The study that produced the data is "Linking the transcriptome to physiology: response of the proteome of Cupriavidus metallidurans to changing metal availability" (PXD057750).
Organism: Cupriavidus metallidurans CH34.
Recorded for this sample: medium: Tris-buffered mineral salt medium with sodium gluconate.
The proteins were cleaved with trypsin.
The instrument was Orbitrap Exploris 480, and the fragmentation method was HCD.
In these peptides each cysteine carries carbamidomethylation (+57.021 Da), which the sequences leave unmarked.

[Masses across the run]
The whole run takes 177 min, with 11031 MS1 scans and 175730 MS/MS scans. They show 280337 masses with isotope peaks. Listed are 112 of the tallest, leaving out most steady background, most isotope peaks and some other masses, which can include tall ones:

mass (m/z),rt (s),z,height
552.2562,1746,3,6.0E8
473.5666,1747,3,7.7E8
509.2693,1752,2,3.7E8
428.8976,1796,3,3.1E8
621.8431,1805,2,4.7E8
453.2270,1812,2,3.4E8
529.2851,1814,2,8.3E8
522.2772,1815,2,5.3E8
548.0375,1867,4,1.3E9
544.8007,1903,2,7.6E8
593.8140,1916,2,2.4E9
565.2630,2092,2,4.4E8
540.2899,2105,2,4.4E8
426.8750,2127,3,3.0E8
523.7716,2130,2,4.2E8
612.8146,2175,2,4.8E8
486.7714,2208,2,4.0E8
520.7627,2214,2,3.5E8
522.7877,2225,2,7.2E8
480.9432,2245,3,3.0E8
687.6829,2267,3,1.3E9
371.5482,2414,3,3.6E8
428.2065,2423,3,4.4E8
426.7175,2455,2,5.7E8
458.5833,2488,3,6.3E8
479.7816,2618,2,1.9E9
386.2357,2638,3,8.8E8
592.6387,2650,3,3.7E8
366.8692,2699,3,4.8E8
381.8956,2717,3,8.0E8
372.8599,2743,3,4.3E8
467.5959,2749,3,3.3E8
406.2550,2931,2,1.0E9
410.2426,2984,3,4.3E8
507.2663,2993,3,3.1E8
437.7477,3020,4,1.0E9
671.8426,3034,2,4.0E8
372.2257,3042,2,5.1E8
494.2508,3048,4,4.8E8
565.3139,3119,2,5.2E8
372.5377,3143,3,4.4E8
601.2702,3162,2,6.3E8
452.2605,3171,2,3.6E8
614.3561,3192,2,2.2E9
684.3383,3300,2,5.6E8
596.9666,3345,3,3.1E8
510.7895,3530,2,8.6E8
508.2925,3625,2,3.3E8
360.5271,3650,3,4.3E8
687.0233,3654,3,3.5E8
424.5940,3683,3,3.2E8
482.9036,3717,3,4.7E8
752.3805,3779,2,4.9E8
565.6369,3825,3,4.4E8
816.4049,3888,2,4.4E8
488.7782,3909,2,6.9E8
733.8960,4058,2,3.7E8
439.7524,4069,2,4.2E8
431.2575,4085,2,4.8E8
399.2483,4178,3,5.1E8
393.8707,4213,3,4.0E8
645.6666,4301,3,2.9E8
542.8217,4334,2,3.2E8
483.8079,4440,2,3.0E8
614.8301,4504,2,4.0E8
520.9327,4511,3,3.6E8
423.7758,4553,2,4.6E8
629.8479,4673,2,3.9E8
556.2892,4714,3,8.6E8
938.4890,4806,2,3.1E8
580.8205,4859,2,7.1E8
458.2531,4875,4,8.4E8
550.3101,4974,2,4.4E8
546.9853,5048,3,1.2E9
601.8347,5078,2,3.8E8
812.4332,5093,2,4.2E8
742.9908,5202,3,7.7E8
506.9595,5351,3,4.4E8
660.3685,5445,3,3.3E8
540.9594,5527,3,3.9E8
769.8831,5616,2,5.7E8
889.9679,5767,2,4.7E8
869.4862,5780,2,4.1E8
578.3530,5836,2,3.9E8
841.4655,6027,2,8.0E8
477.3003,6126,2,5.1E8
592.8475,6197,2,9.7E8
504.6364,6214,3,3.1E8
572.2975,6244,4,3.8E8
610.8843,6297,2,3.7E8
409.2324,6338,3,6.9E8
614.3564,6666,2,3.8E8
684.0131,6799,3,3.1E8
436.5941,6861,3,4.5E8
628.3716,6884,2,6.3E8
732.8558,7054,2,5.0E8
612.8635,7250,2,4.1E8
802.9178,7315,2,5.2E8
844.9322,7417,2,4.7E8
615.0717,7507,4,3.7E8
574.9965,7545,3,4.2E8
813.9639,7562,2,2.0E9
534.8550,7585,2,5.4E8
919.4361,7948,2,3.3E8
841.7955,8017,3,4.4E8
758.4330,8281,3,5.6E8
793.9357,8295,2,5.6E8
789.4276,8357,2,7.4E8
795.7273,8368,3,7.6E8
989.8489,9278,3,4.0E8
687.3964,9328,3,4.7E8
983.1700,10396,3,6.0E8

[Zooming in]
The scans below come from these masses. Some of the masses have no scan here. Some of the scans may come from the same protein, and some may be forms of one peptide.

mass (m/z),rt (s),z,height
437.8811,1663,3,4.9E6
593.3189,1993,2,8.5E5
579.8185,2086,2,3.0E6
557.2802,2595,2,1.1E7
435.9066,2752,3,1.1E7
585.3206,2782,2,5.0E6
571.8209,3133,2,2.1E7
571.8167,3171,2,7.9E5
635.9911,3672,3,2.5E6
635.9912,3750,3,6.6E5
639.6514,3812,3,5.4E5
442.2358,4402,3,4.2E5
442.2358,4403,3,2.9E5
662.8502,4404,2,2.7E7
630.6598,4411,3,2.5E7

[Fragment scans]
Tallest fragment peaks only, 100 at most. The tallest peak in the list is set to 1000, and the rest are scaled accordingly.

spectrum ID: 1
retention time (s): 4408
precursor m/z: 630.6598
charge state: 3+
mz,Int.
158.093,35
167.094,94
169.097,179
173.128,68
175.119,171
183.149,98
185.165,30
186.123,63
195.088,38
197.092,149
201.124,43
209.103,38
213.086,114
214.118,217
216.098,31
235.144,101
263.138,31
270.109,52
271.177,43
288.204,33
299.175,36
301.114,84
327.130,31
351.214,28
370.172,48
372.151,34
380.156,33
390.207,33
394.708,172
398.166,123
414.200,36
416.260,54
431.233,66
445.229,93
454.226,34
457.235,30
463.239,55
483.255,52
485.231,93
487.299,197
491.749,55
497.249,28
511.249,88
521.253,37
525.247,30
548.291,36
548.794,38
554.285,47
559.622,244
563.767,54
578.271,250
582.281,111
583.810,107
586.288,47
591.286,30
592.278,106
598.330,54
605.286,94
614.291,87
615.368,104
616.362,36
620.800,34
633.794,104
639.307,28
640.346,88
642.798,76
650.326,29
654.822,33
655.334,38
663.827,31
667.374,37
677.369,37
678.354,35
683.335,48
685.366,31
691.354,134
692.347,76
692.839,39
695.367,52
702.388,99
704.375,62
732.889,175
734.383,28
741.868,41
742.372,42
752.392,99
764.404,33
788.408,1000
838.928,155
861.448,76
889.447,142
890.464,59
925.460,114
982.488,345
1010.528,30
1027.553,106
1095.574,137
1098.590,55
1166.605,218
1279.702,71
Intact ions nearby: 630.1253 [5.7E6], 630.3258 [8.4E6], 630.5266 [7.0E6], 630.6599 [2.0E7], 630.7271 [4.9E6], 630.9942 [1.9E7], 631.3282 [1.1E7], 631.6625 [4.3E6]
Best candidate: VNPN[Deamidated]GGAIALGHPLGMSGAR
How sure: 0.90
Lower-ranked matches: -
Protein: Beta-ketoadipyl-CoA thiolase (Rmet_3669, Q1LH35)
Fragment assignments: {"y1-NH3+": 158.093, "int. GH-CO": 167.094, "y1+": 175.119, "a2+": 186.123, "int. GH": 195.088, "b2-NH3+": 197.092, "int. PN[Deamidated]": 213.086, "b2+": 214.118, "int. SGA": 216.098, "int. PN[Deamidated]G": 270.109, "int. N[Deamidated]GGA": 301.114, "int. NPN[Deamidated]": 327.130, "y4+": 390.207, "y8++": 394.708, "int. PN[Deamidated]GGA": 398.166, "y9-H2O++": 454.226, "y9++": 463.239, "y10++": 491.749, "int. PN[Deamidated]GGAI": 511.249, "y5+": 521.253, "y11++": 548.291, "y11++ iso1": 548.794, "y18+++": 559.622, "y6+": 578.271, "y12++": 583.810, "y13++": 640.346, "b15++": 685.366, "y7+": 691.354, "y15-H2O++": 695.367, "y15++": 704.375, "y16++": 732.889, "b16-NH3++": 742.372, "y8+": 788.408, "y18++": 838.928, "b10-H2O+": 890.464, "y9+": 925.460, "y10+": 982.488, "y11+": 1095.574, "y12+": 1166.605, "y13+": 1279.702}

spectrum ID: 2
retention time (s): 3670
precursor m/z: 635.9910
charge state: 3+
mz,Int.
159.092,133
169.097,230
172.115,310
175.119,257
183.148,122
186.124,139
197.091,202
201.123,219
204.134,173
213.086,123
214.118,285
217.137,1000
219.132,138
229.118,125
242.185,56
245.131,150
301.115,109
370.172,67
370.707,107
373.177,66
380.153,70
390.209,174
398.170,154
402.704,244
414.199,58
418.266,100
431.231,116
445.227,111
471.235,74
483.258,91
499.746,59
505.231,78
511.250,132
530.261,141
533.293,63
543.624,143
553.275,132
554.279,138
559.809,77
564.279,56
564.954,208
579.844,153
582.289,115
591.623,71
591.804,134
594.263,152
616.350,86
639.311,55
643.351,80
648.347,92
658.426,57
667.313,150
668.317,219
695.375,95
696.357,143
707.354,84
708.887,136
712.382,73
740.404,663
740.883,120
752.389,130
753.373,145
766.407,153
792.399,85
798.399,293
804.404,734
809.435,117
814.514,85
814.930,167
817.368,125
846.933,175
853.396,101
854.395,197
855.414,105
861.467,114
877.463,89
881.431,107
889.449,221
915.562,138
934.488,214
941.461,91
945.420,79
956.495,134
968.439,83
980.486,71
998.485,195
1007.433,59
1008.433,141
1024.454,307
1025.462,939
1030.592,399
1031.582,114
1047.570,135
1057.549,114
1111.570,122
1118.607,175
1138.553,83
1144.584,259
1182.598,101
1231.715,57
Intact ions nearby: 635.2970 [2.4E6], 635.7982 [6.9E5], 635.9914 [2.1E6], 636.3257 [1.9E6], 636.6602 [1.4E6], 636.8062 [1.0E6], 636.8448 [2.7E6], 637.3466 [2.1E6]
Relative to scan 1, the neutral mass is about 15.99 Da heavier. Recurring here: scan 1's b2+, y1+ and y4+. Shifted by that mass, divided by the ion's charge: scan 1's y6+ to 594.263, y7+ to 707.354, y8+ to 804.404, y8++ to 402.704, y9+ to 941.461.
Best candidate: VNPN[Deamidated]GGAIALGHPLGM[Oxidation]SGAR
How sure: 0.90
Lower-ranked matches: -
Protein: Beta-ketoadipyl-CoA thiolase (Rmet_3669, Q1LH35)
Fragment assignments: {"y1+": 175.119, "a2+": 186.124, "b2-NH3+": 197.091, "b2+": 214.118, "int. N[Deamidated]GGA": 301.115, "y8-CH4SO++": 370.707, "y4-NH3+": 373.177, "y4+": 390.209, "int. PN[Deamidated]GGA": 398.170, "y8++": 402.704, "y9++": 471.235, "y10++": 499.746, "int. PN[Deamidated]GGAI": 511.250, "y12-CH4SO++": 559.809, "y18+++": 564.954, "y12++": 591.804, "y6+": 594.263, "y13-CH4SO++": 616.350, "y7-CH4SO+": 643.351, "y13++": 648.347, "y7+": 707.354, "y16-CH4SO++": 708.887, "y15++": 712.382, "y8-CH4SO+": 740.404, "y16++": 740.883, "y17-CH4SO++": 766.407, "y17++": 798.399, "y8+": 804.404, "y18-CH4SO++": 814.930, "y18++": 846.933, "y9-CH4SO+": 877.463, "y10-CH4SO+": 934.488, "y9+": 941.461, "y10-H2O+": 980.486, "y10+": 998.485, "y11-CH4SO+": 1047.570, "y11+": 1111.570, "y12-CH4SO+": 1118.607, "y12+": 1182.598}

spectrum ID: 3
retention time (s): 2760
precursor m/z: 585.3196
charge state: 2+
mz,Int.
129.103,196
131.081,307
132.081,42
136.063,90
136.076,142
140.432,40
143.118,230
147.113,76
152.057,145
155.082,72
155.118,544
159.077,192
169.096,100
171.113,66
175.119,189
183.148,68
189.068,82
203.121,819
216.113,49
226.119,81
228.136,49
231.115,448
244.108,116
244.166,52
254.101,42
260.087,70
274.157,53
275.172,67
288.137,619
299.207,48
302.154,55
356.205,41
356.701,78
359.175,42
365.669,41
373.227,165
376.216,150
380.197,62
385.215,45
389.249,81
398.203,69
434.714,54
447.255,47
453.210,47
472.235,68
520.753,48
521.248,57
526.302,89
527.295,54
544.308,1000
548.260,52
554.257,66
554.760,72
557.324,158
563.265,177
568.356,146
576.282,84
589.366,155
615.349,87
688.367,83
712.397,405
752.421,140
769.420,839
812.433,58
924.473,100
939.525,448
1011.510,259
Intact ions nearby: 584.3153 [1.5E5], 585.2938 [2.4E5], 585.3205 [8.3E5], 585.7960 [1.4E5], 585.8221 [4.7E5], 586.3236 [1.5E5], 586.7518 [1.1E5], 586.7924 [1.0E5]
Best candidate: VMGIGPAPATQK
How sure: 0.99
Lower-ranked matches: -
Protein: Beta-ketoadipyl-CoA thiolase (Rmet_3669, Q1LH35)
Fragment assignments: {"y1-H2O+": 129.103, "int. GI-CO": 143.118, "y1+": 147.113, "int. GP": 155.082, "int. PA": 169.096, "int. GI": 171.113, "int. MG": 189.068, "a2+": 203.121, "int. GPA": 226.119, "b2+": 231.115, "y2+": 275.172, "b3+": 288.137, "int. MGI": 302.154, "y7++": 356.701, "int. MGIG": 359.175, "y3+": 376.216, "y8++": 385.215, "int. PATQ": 398.203, "y4+": 447.255, "y5-H2O+": 526.302, "y5+": 544.308, "y6+": 615.349, "y7+": 712.397, "y8+": 769.420, "y10+": 939.525}
Probably mixed in: SASGDYSIITR, charge 2, m/z 585.29; its peaks: b2+ 159.077, y1+ 175.119, y3+ 389.249, y5+ 589.366, y8+ 924.473, y9+ 1011.510

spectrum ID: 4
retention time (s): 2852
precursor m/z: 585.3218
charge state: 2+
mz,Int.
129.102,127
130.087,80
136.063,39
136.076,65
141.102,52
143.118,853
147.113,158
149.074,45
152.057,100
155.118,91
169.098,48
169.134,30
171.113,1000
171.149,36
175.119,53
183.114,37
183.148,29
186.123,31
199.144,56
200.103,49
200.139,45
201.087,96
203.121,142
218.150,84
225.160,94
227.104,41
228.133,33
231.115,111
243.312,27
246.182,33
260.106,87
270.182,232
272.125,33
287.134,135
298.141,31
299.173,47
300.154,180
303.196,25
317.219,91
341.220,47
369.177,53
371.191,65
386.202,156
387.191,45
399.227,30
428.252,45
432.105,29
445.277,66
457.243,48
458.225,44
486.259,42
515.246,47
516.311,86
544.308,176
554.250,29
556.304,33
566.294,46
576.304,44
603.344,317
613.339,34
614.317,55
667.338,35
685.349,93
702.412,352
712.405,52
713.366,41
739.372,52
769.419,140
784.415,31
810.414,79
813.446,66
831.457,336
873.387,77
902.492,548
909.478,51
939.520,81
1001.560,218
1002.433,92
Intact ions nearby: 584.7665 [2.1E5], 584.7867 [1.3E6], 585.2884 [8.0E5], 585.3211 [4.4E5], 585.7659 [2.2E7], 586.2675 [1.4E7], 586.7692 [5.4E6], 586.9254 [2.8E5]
Same precursor as scan 3, but 2 min later. The peaks in common include that scan's b2+, y1+, y5+, y7+, y8+ and y10+.
Best candidate: VMGIGPAPATQK
How sure: 0.90
Lower-ranked matches: -
Protein: Beta-ketoadipyl-CoA thiolase (Rmet_3669, Q1LH35)
Fragment assignments: {"y1-H2O+": 129.102, "y1-NH3+": 130.087, "y1+": 147.113, "a2+": 203.121, "b2+": 231.115, "y6-H2O++": 299.173, "y5+": 544.308, "y7+": 712.405, "y8+": 769.419, "y10+": 939.520}
Probably mixed in: APECFYVER, charge 2, m/z 585.77; its peaks: b2+ 169.098, y1+ 175.119, b3+ 298.141, y4+ 566.294, y6+ 873.387, y7+ 1002.433

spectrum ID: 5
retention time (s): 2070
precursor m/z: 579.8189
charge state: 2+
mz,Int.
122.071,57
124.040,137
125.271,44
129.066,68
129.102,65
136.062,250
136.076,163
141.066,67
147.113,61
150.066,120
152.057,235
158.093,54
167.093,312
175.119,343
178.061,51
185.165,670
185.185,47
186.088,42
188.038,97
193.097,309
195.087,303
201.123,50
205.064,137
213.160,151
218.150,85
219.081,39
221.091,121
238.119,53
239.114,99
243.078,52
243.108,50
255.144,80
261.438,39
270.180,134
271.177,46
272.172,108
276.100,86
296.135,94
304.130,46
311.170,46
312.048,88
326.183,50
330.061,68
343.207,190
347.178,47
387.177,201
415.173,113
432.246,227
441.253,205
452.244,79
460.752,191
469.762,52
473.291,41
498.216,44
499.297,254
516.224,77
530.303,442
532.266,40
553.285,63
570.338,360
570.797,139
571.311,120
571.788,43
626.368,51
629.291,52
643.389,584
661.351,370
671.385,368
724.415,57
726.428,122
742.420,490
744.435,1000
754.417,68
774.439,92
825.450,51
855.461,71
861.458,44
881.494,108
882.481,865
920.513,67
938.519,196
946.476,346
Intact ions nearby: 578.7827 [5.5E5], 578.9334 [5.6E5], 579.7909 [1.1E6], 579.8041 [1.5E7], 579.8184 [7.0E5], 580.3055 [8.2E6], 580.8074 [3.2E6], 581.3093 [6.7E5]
Best candidate: IVGM[Oxidation]ATAGVAPR
How sure: 0.99
Lower-ranked matches: -
Protein: Beta-ketoadipyl-CoA thiolase (Rmet_3669, Q1LH35)
Fragment assignments: {"y1-NH3+": 158.093, "y1+": 175.119, "a2+": 185.165, "b2+": 213.160, "y2-NH3+": 255.144, "b3+": 270.180, "y2+": 272.172, "int. GM[Oxidation]A": 276.100, "int. VGM[Oxidation]": 304.130, "y3-NH3+": 326.183, "y3+": 343.207, "y5+": 499.297, "y6+": 570.338, "precursor-NH3++": 571.311, "y7+": 671.385, "y8-H2O+": 724.415, "y8+": 742.420, "y10-CH4SO+": 882.481, "b11-CH4SO+": 920.513, "y10+": 946.476}
Probably mixed in: AGGGGSIGADSIAK, charge 2, m/z 580.80; its peaks: b2+ 129.066, y1+ 147.113, b3+ 186.088, y2+ 218.150, b4+ 243.108, y7+ 661.351, y8+ 774.439

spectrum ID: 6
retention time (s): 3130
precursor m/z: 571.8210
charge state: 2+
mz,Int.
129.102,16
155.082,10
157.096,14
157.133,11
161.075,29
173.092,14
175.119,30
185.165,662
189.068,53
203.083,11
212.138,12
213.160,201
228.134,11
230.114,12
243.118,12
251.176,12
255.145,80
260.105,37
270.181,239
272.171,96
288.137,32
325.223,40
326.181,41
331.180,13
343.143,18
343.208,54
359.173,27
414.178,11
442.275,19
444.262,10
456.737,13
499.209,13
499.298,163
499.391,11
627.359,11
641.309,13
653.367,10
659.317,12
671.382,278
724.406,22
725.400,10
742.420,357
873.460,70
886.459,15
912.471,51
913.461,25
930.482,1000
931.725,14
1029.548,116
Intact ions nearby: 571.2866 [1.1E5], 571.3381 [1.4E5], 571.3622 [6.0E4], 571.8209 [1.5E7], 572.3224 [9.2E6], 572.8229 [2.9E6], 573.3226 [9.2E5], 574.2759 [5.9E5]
Against scan 5, this peptide measures about 16.00 Da lighter. Recurring here: that scan's b2+, b3+, y1+, y2+, y3+, y5+, y7+ and y8+. Shifted by that mass: scan 5's y10+ to 930.482.
Best candidate: IVGMATAGVAPR
How sure: 0.99
Lower-ranked matches: -
Protein: Beta-ketoadipyl-CoA thiolase (Rmet_3669, Q1LH35)
Fragment assignments: {"int. VG-CO": 129.102, "int. AT-H2O": 155.082, "int. VG": 157.096, "int. GM-CO": 161.075, "int. AT": 173.092, "y1+": 175.119, "a2+": 185.165, "int. GM": 189.068, "int. MA": 203.083, "b2+": 213.160, "int. AGV": 228.134, "int. TAG": 230.114, "y2-NH3+": 255.145, "int. GMA": 260.105, "b3+": 270.181, "y2+": 272.171, "int. VGM": 288.137, "y3-NH3+": 326.181, "y3+": 343.208, "int. VGMA": 359.173, "y4+": 442.275, "y10-H2O++": 456.737, "y5+": 499.298, "y7-H2O+": 653.367, "y7+": 671.382, "y8-H2O+": 724.406, "y8-NH3+": 725.400, "y8+": 742.420, "y9+": 873.460, "y10-H2O+": 912.471, "y10-NH3+": 913.461, "y10+": 930.482, "y11+": 1029.548}

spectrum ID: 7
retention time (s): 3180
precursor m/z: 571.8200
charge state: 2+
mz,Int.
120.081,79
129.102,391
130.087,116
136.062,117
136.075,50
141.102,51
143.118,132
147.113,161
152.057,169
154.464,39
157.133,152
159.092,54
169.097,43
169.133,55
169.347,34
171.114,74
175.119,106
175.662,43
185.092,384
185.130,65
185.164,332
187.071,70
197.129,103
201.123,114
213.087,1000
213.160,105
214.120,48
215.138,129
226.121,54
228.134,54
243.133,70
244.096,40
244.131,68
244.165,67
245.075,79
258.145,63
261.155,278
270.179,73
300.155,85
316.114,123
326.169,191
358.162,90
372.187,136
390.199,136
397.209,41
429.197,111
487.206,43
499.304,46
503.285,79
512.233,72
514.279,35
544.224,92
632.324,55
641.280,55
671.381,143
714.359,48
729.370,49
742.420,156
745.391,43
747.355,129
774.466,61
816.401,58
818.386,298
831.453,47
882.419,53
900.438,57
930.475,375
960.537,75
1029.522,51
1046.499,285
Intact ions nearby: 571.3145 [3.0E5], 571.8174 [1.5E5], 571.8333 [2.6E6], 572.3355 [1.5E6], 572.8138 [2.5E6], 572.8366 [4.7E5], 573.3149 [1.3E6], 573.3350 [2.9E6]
The same precursor as scan 6. The peaks in common include scan 6's b2+, b3+, y1+, y5+, y7+, y8+ and y10+.
Best candidate: IVGMATAGVAPR
How sure: 0.99
Lower-ranked matches: -
Protein: Beta-ketoadipyl-CoA thiolase (Rmet_3669, Q1LH35)
Fragment assignments: {"y1+": 175.119, "a2+": 185.164, "b2+": 213.160, "b3+": 270.179, "y5+": 499.304, "y7+": 671.381, "y8+": 742.420, "y10+": 930.475}

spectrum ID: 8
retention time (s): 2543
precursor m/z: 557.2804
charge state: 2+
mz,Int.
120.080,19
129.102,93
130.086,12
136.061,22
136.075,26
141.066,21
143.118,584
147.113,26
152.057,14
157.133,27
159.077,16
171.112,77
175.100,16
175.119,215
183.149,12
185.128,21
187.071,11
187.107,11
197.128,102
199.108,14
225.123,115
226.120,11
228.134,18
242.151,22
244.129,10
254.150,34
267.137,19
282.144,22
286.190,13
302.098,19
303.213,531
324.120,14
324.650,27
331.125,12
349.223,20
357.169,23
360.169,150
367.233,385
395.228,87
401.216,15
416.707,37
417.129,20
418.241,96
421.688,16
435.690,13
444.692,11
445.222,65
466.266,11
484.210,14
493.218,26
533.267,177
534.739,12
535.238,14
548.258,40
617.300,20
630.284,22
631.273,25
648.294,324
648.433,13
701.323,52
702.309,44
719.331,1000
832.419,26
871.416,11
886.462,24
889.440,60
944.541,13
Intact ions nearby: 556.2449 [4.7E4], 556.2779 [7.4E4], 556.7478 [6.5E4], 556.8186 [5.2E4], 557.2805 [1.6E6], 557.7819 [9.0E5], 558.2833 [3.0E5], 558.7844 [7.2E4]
Best candidate: [Gln->pyro-Glu]-QLGIADDDKR
How sure: 0.99
Lower-ranked matches: -
Protein: Beta-ketoadipyl-CoA thiolase (Rmet_3669, Q1LH35)
Fragment assignments: {"int. LG-CO": 143.118, "int. IA-CO": 157.133, "int. AD-CO": 159.077, "int. LG": 171.112, "y1+": 175.119, "int. IA": 185.128, "int. AD": 187.071, "a2+": 197.128, "b2+": 225.123, "int. GIA": 242.151, "int. DK": 244.129, "a3+": 254.150, "b3+": 282.144, "y2-NH3+": 286.190, "int. ADD": 302.098, "y2+": 303.213, "y5++": 324.650, "y6++": 360.169, "a4+": 367.233, "b4+": 395.228, "y3-NH3+": 401.216, "y7++": 416.707, "y3+": 418.241, "y8++": 445.222, "b5+": 466.266, "y4+": 533.267, "y5-H2O+": 630.284, "y5-NH3+": 631.273, "y5+": 648.294, "y6-H2O+": 701.323, "y6-NH3+": 702.309, "y6+": 719.331, "y7+": 832.419, "y8+": 889.440}

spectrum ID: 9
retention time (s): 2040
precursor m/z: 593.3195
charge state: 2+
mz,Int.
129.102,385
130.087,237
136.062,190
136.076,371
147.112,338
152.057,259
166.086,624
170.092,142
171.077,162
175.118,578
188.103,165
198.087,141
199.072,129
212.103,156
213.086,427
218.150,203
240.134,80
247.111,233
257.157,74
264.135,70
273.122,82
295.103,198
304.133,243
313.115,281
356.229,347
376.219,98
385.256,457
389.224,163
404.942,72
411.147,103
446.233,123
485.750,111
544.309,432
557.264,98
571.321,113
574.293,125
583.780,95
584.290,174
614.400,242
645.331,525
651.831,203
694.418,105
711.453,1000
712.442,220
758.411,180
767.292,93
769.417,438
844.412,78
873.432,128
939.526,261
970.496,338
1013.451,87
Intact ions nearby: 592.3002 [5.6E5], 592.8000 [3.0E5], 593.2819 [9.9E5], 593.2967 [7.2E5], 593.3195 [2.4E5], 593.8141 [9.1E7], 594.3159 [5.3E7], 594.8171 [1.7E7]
Against scan 4, the neutral mass is about 16.00 Da heavier. Shared peaks include that scan's y1+, y5+, y8+ and y10+. Shifted by that mass: that scan's b2+ to 247.111.
Best candidate: VM[Oxidation]GIGPAPATQK
How sure: 0.99
Lower-ranked matches: -
Protein: Beta-ketoadipyl-CoA thiolase (Rmet_3669, Q1LH35)
Fragment assignments: {"y1-H2O+": 129.102, "y1-NH3+": 130.087, "y1+": 147.112, "b3-CH4SO+": 240.134, "b2+": 247.111, "b3+": 304.133, "y3+": 376.219, "y5+": 544.309, "y8+": 769.417, "y10+": 939.526}
Probably mixed in: QSPDIAQGVDR, charge 2, m/z 593.30; its peaks: y1+ 175.118, y4+ 446.233, y5+ 574.293, y6+ 645.331, y7+ 758.411, y9+ 970.496

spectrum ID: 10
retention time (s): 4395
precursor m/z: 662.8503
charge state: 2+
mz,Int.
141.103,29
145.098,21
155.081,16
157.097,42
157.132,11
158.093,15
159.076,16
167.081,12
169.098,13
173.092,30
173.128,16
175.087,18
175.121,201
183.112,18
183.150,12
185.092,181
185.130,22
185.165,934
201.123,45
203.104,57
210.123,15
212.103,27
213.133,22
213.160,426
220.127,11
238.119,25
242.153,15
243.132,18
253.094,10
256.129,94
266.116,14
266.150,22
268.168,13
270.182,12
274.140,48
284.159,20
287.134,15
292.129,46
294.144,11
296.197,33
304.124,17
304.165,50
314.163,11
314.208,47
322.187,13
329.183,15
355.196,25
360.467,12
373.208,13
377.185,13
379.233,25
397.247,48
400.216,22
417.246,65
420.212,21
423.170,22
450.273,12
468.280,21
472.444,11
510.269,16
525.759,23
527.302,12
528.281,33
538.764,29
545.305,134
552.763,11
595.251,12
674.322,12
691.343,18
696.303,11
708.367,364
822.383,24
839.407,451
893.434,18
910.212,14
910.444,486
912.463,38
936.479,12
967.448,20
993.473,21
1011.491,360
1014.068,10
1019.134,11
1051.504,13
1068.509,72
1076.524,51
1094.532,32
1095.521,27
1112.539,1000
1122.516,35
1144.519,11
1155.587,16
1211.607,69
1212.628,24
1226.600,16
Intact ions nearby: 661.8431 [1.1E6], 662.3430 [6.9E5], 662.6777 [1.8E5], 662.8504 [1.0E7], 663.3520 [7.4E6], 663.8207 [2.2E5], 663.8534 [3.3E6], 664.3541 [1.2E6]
Best candidate: LVTTAMYQLER
How sure: 0.99
Lower-ranked matches: -
Protein: Beta-ketoadipyl-CoA thiolase (Rmet_3669, Q1LH35)
Fragment assignments: {"int. TA-CO": 145.098, "int. TA-H2O": 155.081, "y1-NH3+": 158.093, "int. TA": 173.092, "int. VT-CO": 173.128, "y1+": 175.121, "int. VT-H2O": 183.112, "int. TT-H2O": 185.092, "a2+": 185.165, "int. VT": 201.123, "int. TT": 203.104, "b2+": 213.160, "int. LE": 243.132, "int. TTA-H2O": 256.129, "int. TTA": 274.140, "y2-NH3+": 287.134, "int. YQ": 292.129, "b3-H2O+": 296.197, "y2+": 304.165, "b3+": 314.208, "int. VTTA": 373.208, "b4-H2O+": 397.247, "y3-NH3+": 400.216, "y3+": 417.246, "y6++": 420.212, "int. MYQ": 423.170, "b5-H2O+": 468.280, "y4-NH3+": 528.281, "y4+": 545.305, "y5-NH3+": 691.343, "y5+": 708.367, "y6-NH3+": 822.383, "y6+": 839.407, "y7+": 910.444, "y8-H2O+": 993.473, "y8+": 1011.491, "y9-H2O+": 1094.532, "y9-NH3+": 1095.521, "y9+": 1112.539, "y10+": 1211.607}

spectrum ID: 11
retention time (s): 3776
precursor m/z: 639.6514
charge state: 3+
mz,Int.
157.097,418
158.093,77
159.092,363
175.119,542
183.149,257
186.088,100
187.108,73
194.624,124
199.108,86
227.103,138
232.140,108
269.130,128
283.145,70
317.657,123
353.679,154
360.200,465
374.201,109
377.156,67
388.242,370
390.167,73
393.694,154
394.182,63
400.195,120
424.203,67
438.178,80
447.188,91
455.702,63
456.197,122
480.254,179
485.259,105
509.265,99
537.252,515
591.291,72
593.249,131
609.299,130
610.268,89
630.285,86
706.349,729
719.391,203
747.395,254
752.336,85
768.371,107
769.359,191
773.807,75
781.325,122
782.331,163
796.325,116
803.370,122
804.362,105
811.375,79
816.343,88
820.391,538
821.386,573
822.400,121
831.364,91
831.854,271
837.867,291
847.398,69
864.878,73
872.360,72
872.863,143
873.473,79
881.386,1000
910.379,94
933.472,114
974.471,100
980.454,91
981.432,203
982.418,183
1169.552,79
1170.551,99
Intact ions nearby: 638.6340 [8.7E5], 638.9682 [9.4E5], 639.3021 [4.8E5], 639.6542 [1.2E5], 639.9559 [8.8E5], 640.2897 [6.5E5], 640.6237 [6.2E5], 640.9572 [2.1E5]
Best candidate: no peptide assigned
A peptide near this m/z would explain some peaks: EQHGSAWNAINPEYAAR, charge 3, m/z 638.63; its peaks: y1+ 175.119, y4+ 480.254, y5+ 609.299, y6+ 706.349, y7+ 820.391, b8+ 910.379

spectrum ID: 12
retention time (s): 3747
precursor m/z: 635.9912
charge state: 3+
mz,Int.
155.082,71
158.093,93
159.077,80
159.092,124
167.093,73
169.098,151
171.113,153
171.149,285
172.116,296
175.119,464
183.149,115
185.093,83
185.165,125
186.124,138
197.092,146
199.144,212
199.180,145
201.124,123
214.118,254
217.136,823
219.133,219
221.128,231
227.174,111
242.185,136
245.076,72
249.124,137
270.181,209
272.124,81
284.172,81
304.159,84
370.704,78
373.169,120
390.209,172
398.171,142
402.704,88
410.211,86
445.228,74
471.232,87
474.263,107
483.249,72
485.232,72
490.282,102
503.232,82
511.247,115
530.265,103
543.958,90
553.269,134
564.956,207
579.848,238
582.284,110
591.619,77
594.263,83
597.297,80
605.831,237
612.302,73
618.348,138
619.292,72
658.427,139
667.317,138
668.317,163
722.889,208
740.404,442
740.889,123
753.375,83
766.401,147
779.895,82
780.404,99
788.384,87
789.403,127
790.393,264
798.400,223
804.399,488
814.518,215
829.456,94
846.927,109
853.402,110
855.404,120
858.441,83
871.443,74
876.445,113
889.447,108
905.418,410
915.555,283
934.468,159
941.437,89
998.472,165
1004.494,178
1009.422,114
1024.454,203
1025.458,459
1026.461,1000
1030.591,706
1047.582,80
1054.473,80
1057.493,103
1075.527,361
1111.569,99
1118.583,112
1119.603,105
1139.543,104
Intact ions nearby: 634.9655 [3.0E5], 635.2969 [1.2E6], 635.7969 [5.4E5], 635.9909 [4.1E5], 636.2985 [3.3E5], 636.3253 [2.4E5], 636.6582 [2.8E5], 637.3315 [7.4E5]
The same precursor as scan 2. Shared peaks include that scan's y8++, y9++, y10+, y11+, y16++, y17++, y18++ and y18+++.
Best candidate: VNPN[Deamidated]GGAIALGHPLGM[Oxidation]SGAR
How sure: 0.90
Lower-ranked matches: -
Protein: Beta-ketoadipyl-CoA thiolase (Rmet_3669, Q1LH35)
Fragment assignments: {"y1-NH3+": 158.093, "y1+": 175.119, "a2+": 186.124, "b2-NH3+": 197.092, "b2+": 214.118, "y8-CH4SO++": 370.704, "y4+": 390.209, "y8++": 402.704, "y9++": 471.232, "y6-CH4SO+": 530.265, "y18+++": 564.956, "y6+": 594.263, "y8-CH4SO+": 740.404, "y16++": 740.889, "y17-CH4SO++": 766.401, "y17-H2O++": 789.403, "y17++": 798.400, "y8+": 804.399, "y18++": 846.927, "y10+": 998.472, "y11+": 1111.569}

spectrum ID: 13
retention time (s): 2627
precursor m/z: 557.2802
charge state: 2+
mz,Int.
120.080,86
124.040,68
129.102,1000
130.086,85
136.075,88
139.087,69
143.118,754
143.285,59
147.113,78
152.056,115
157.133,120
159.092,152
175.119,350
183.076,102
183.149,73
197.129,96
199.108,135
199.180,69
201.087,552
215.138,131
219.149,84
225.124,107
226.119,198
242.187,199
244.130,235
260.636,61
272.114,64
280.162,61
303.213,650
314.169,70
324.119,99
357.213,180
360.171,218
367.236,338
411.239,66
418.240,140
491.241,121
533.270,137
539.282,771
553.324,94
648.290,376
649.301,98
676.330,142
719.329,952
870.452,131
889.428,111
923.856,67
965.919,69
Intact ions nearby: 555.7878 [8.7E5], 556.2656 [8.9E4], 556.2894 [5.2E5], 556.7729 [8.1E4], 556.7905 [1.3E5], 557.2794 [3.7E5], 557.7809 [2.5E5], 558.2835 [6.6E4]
Same precursor as scan 8. Recurring here: that scan's y1+, y2+, y3+, y4+, y5+, y6+, y6++ and y8+.
Best candidate: [Gln->pyro-Glu]-QLGIADDDKR
How sure: 0.99
Lower-ranked matches: -
Protein: Beta-ketoadipyl-CoA thiolase (Rmet_3669, Q1LH35)
Fragment assignments: {"y1+": 175.119, "a2+": 197.129, "b2+": 225.124, "y2+": 303.213, "y6++": 360.171, "y3+": 418.240, "y4+": 533.270, "y5+": 648.290, "y6+": 719.329, "y8+": 889.428}

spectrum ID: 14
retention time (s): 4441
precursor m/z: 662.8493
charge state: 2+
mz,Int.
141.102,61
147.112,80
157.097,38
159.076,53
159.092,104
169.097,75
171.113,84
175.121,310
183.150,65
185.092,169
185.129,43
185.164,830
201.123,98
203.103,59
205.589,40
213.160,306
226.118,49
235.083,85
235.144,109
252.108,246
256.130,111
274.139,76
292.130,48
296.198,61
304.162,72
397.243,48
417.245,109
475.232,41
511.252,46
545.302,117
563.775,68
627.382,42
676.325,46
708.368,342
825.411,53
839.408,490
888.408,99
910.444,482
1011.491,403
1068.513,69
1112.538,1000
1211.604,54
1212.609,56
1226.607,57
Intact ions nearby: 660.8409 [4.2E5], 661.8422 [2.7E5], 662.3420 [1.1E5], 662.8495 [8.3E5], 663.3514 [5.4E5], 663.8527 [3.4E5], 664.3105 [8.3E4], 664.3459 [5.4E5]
Same precursor as scan 10. Recurring here: scan 10's y3+, y4+, y5+, y6+, y7+, y8+, y9+ and y10+.
Best candidate: LVTTAMYQLER
How sure: 0.99
Lower-ranked matches: -
Protein: Beta-ketoadipyl-CoA thiolase (Rmet_3669, Q1LH35)
Fragment assignments: {"y1+": 175.121, "int. TT-H2O": 185.092, "a2+": 185.164, "int. VT": 201.123, "int. TT": 203.103, "b2+": 213.160, "int. TTA-H2O": 256.130, "int. TTA": 274.139, "int. YQ": 292.130, "b3-H2O+": 296.198, "y2+": 304.162, "b4-H2O+": 397.243, "y3+": 417.245, "y4+": 545.302, "y5+": 708.368, "y6+": 839.408, "y7+": 910.444, "y8+": 1011.491, "y9+": 1112.538, "y10+": 1211.604, "y10+ iso1": 1212.609}

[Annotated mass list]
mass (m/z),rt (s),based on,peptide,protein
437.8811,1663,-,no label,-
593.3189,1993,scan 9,VM[Oxidation]GIGPAPATQK,Beta-ketoadipyl-CoA thiolase (Q1LH35)
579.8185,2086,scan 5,IVGM[Oxidation]ATAGVAPR,Beta-ketoadipyl-CoA thiolase (Q1LH35)
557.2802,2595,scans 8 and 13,[Gln->pyro-Glu]-QLGIADDDKR,Beta-ketoadipyl-CoA thiolase (Q1LH35)
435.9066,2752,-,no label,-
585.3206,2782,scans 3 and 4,VMGIGPAPATQK,Beta-ketoadipyl-CoA thiolase (Q1LH35)
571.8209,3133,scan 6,IVGMATAGVAPR,Beta-ketoadipyl-CoA thiolase (Q1LH35)
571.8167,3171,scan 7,IVGMATAGVAPR,Beta-ketoadipyl-CoA thiolase (Q1LH35)
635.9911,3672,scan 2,VNPN[Deamidated]GGAIALGHPLGM[Oxidation]SGAR,Beta-ketoadipyl-CoA thiolase (Q1LH35)
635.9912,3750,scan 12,VNPN[Deamidated]GGAIALGHPLGM[Oxidation]SGAR,Beta-ketoadipyl-CoA thiolase (Q1LH35)
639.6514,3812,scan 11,no label,-
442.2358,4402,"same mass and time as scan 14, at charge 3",LVTTAMYQLER,Beta-ketoadipyl-CoA thiolase (Q1LH35)
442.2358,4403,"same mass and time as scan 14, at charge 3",LVTTAMYQLER,Beta-ketoadipyl-CoA thiolase (Q1LH35)
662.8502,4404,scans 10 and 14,LVTTAMYQLER,Beta-ketoadipyl-CoA thiolase (Q1LH35)
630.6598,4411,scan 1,VNPN[Deamidated]GGAIALGHPLGMSGAR,Beta-ketoadipyl-CoA thiolase (Q1LH35)

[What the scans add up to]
- Scans 1, 2, 3, 4, 5, 6, 7, 8, 9, 10, 12, 13 and 14: 5 peptides of Beta-ketoadipyl-CoA thiolase (Rmet_3669, Q1LH35). These scans cover residues 281-304 and 335-375 of its 400 residues.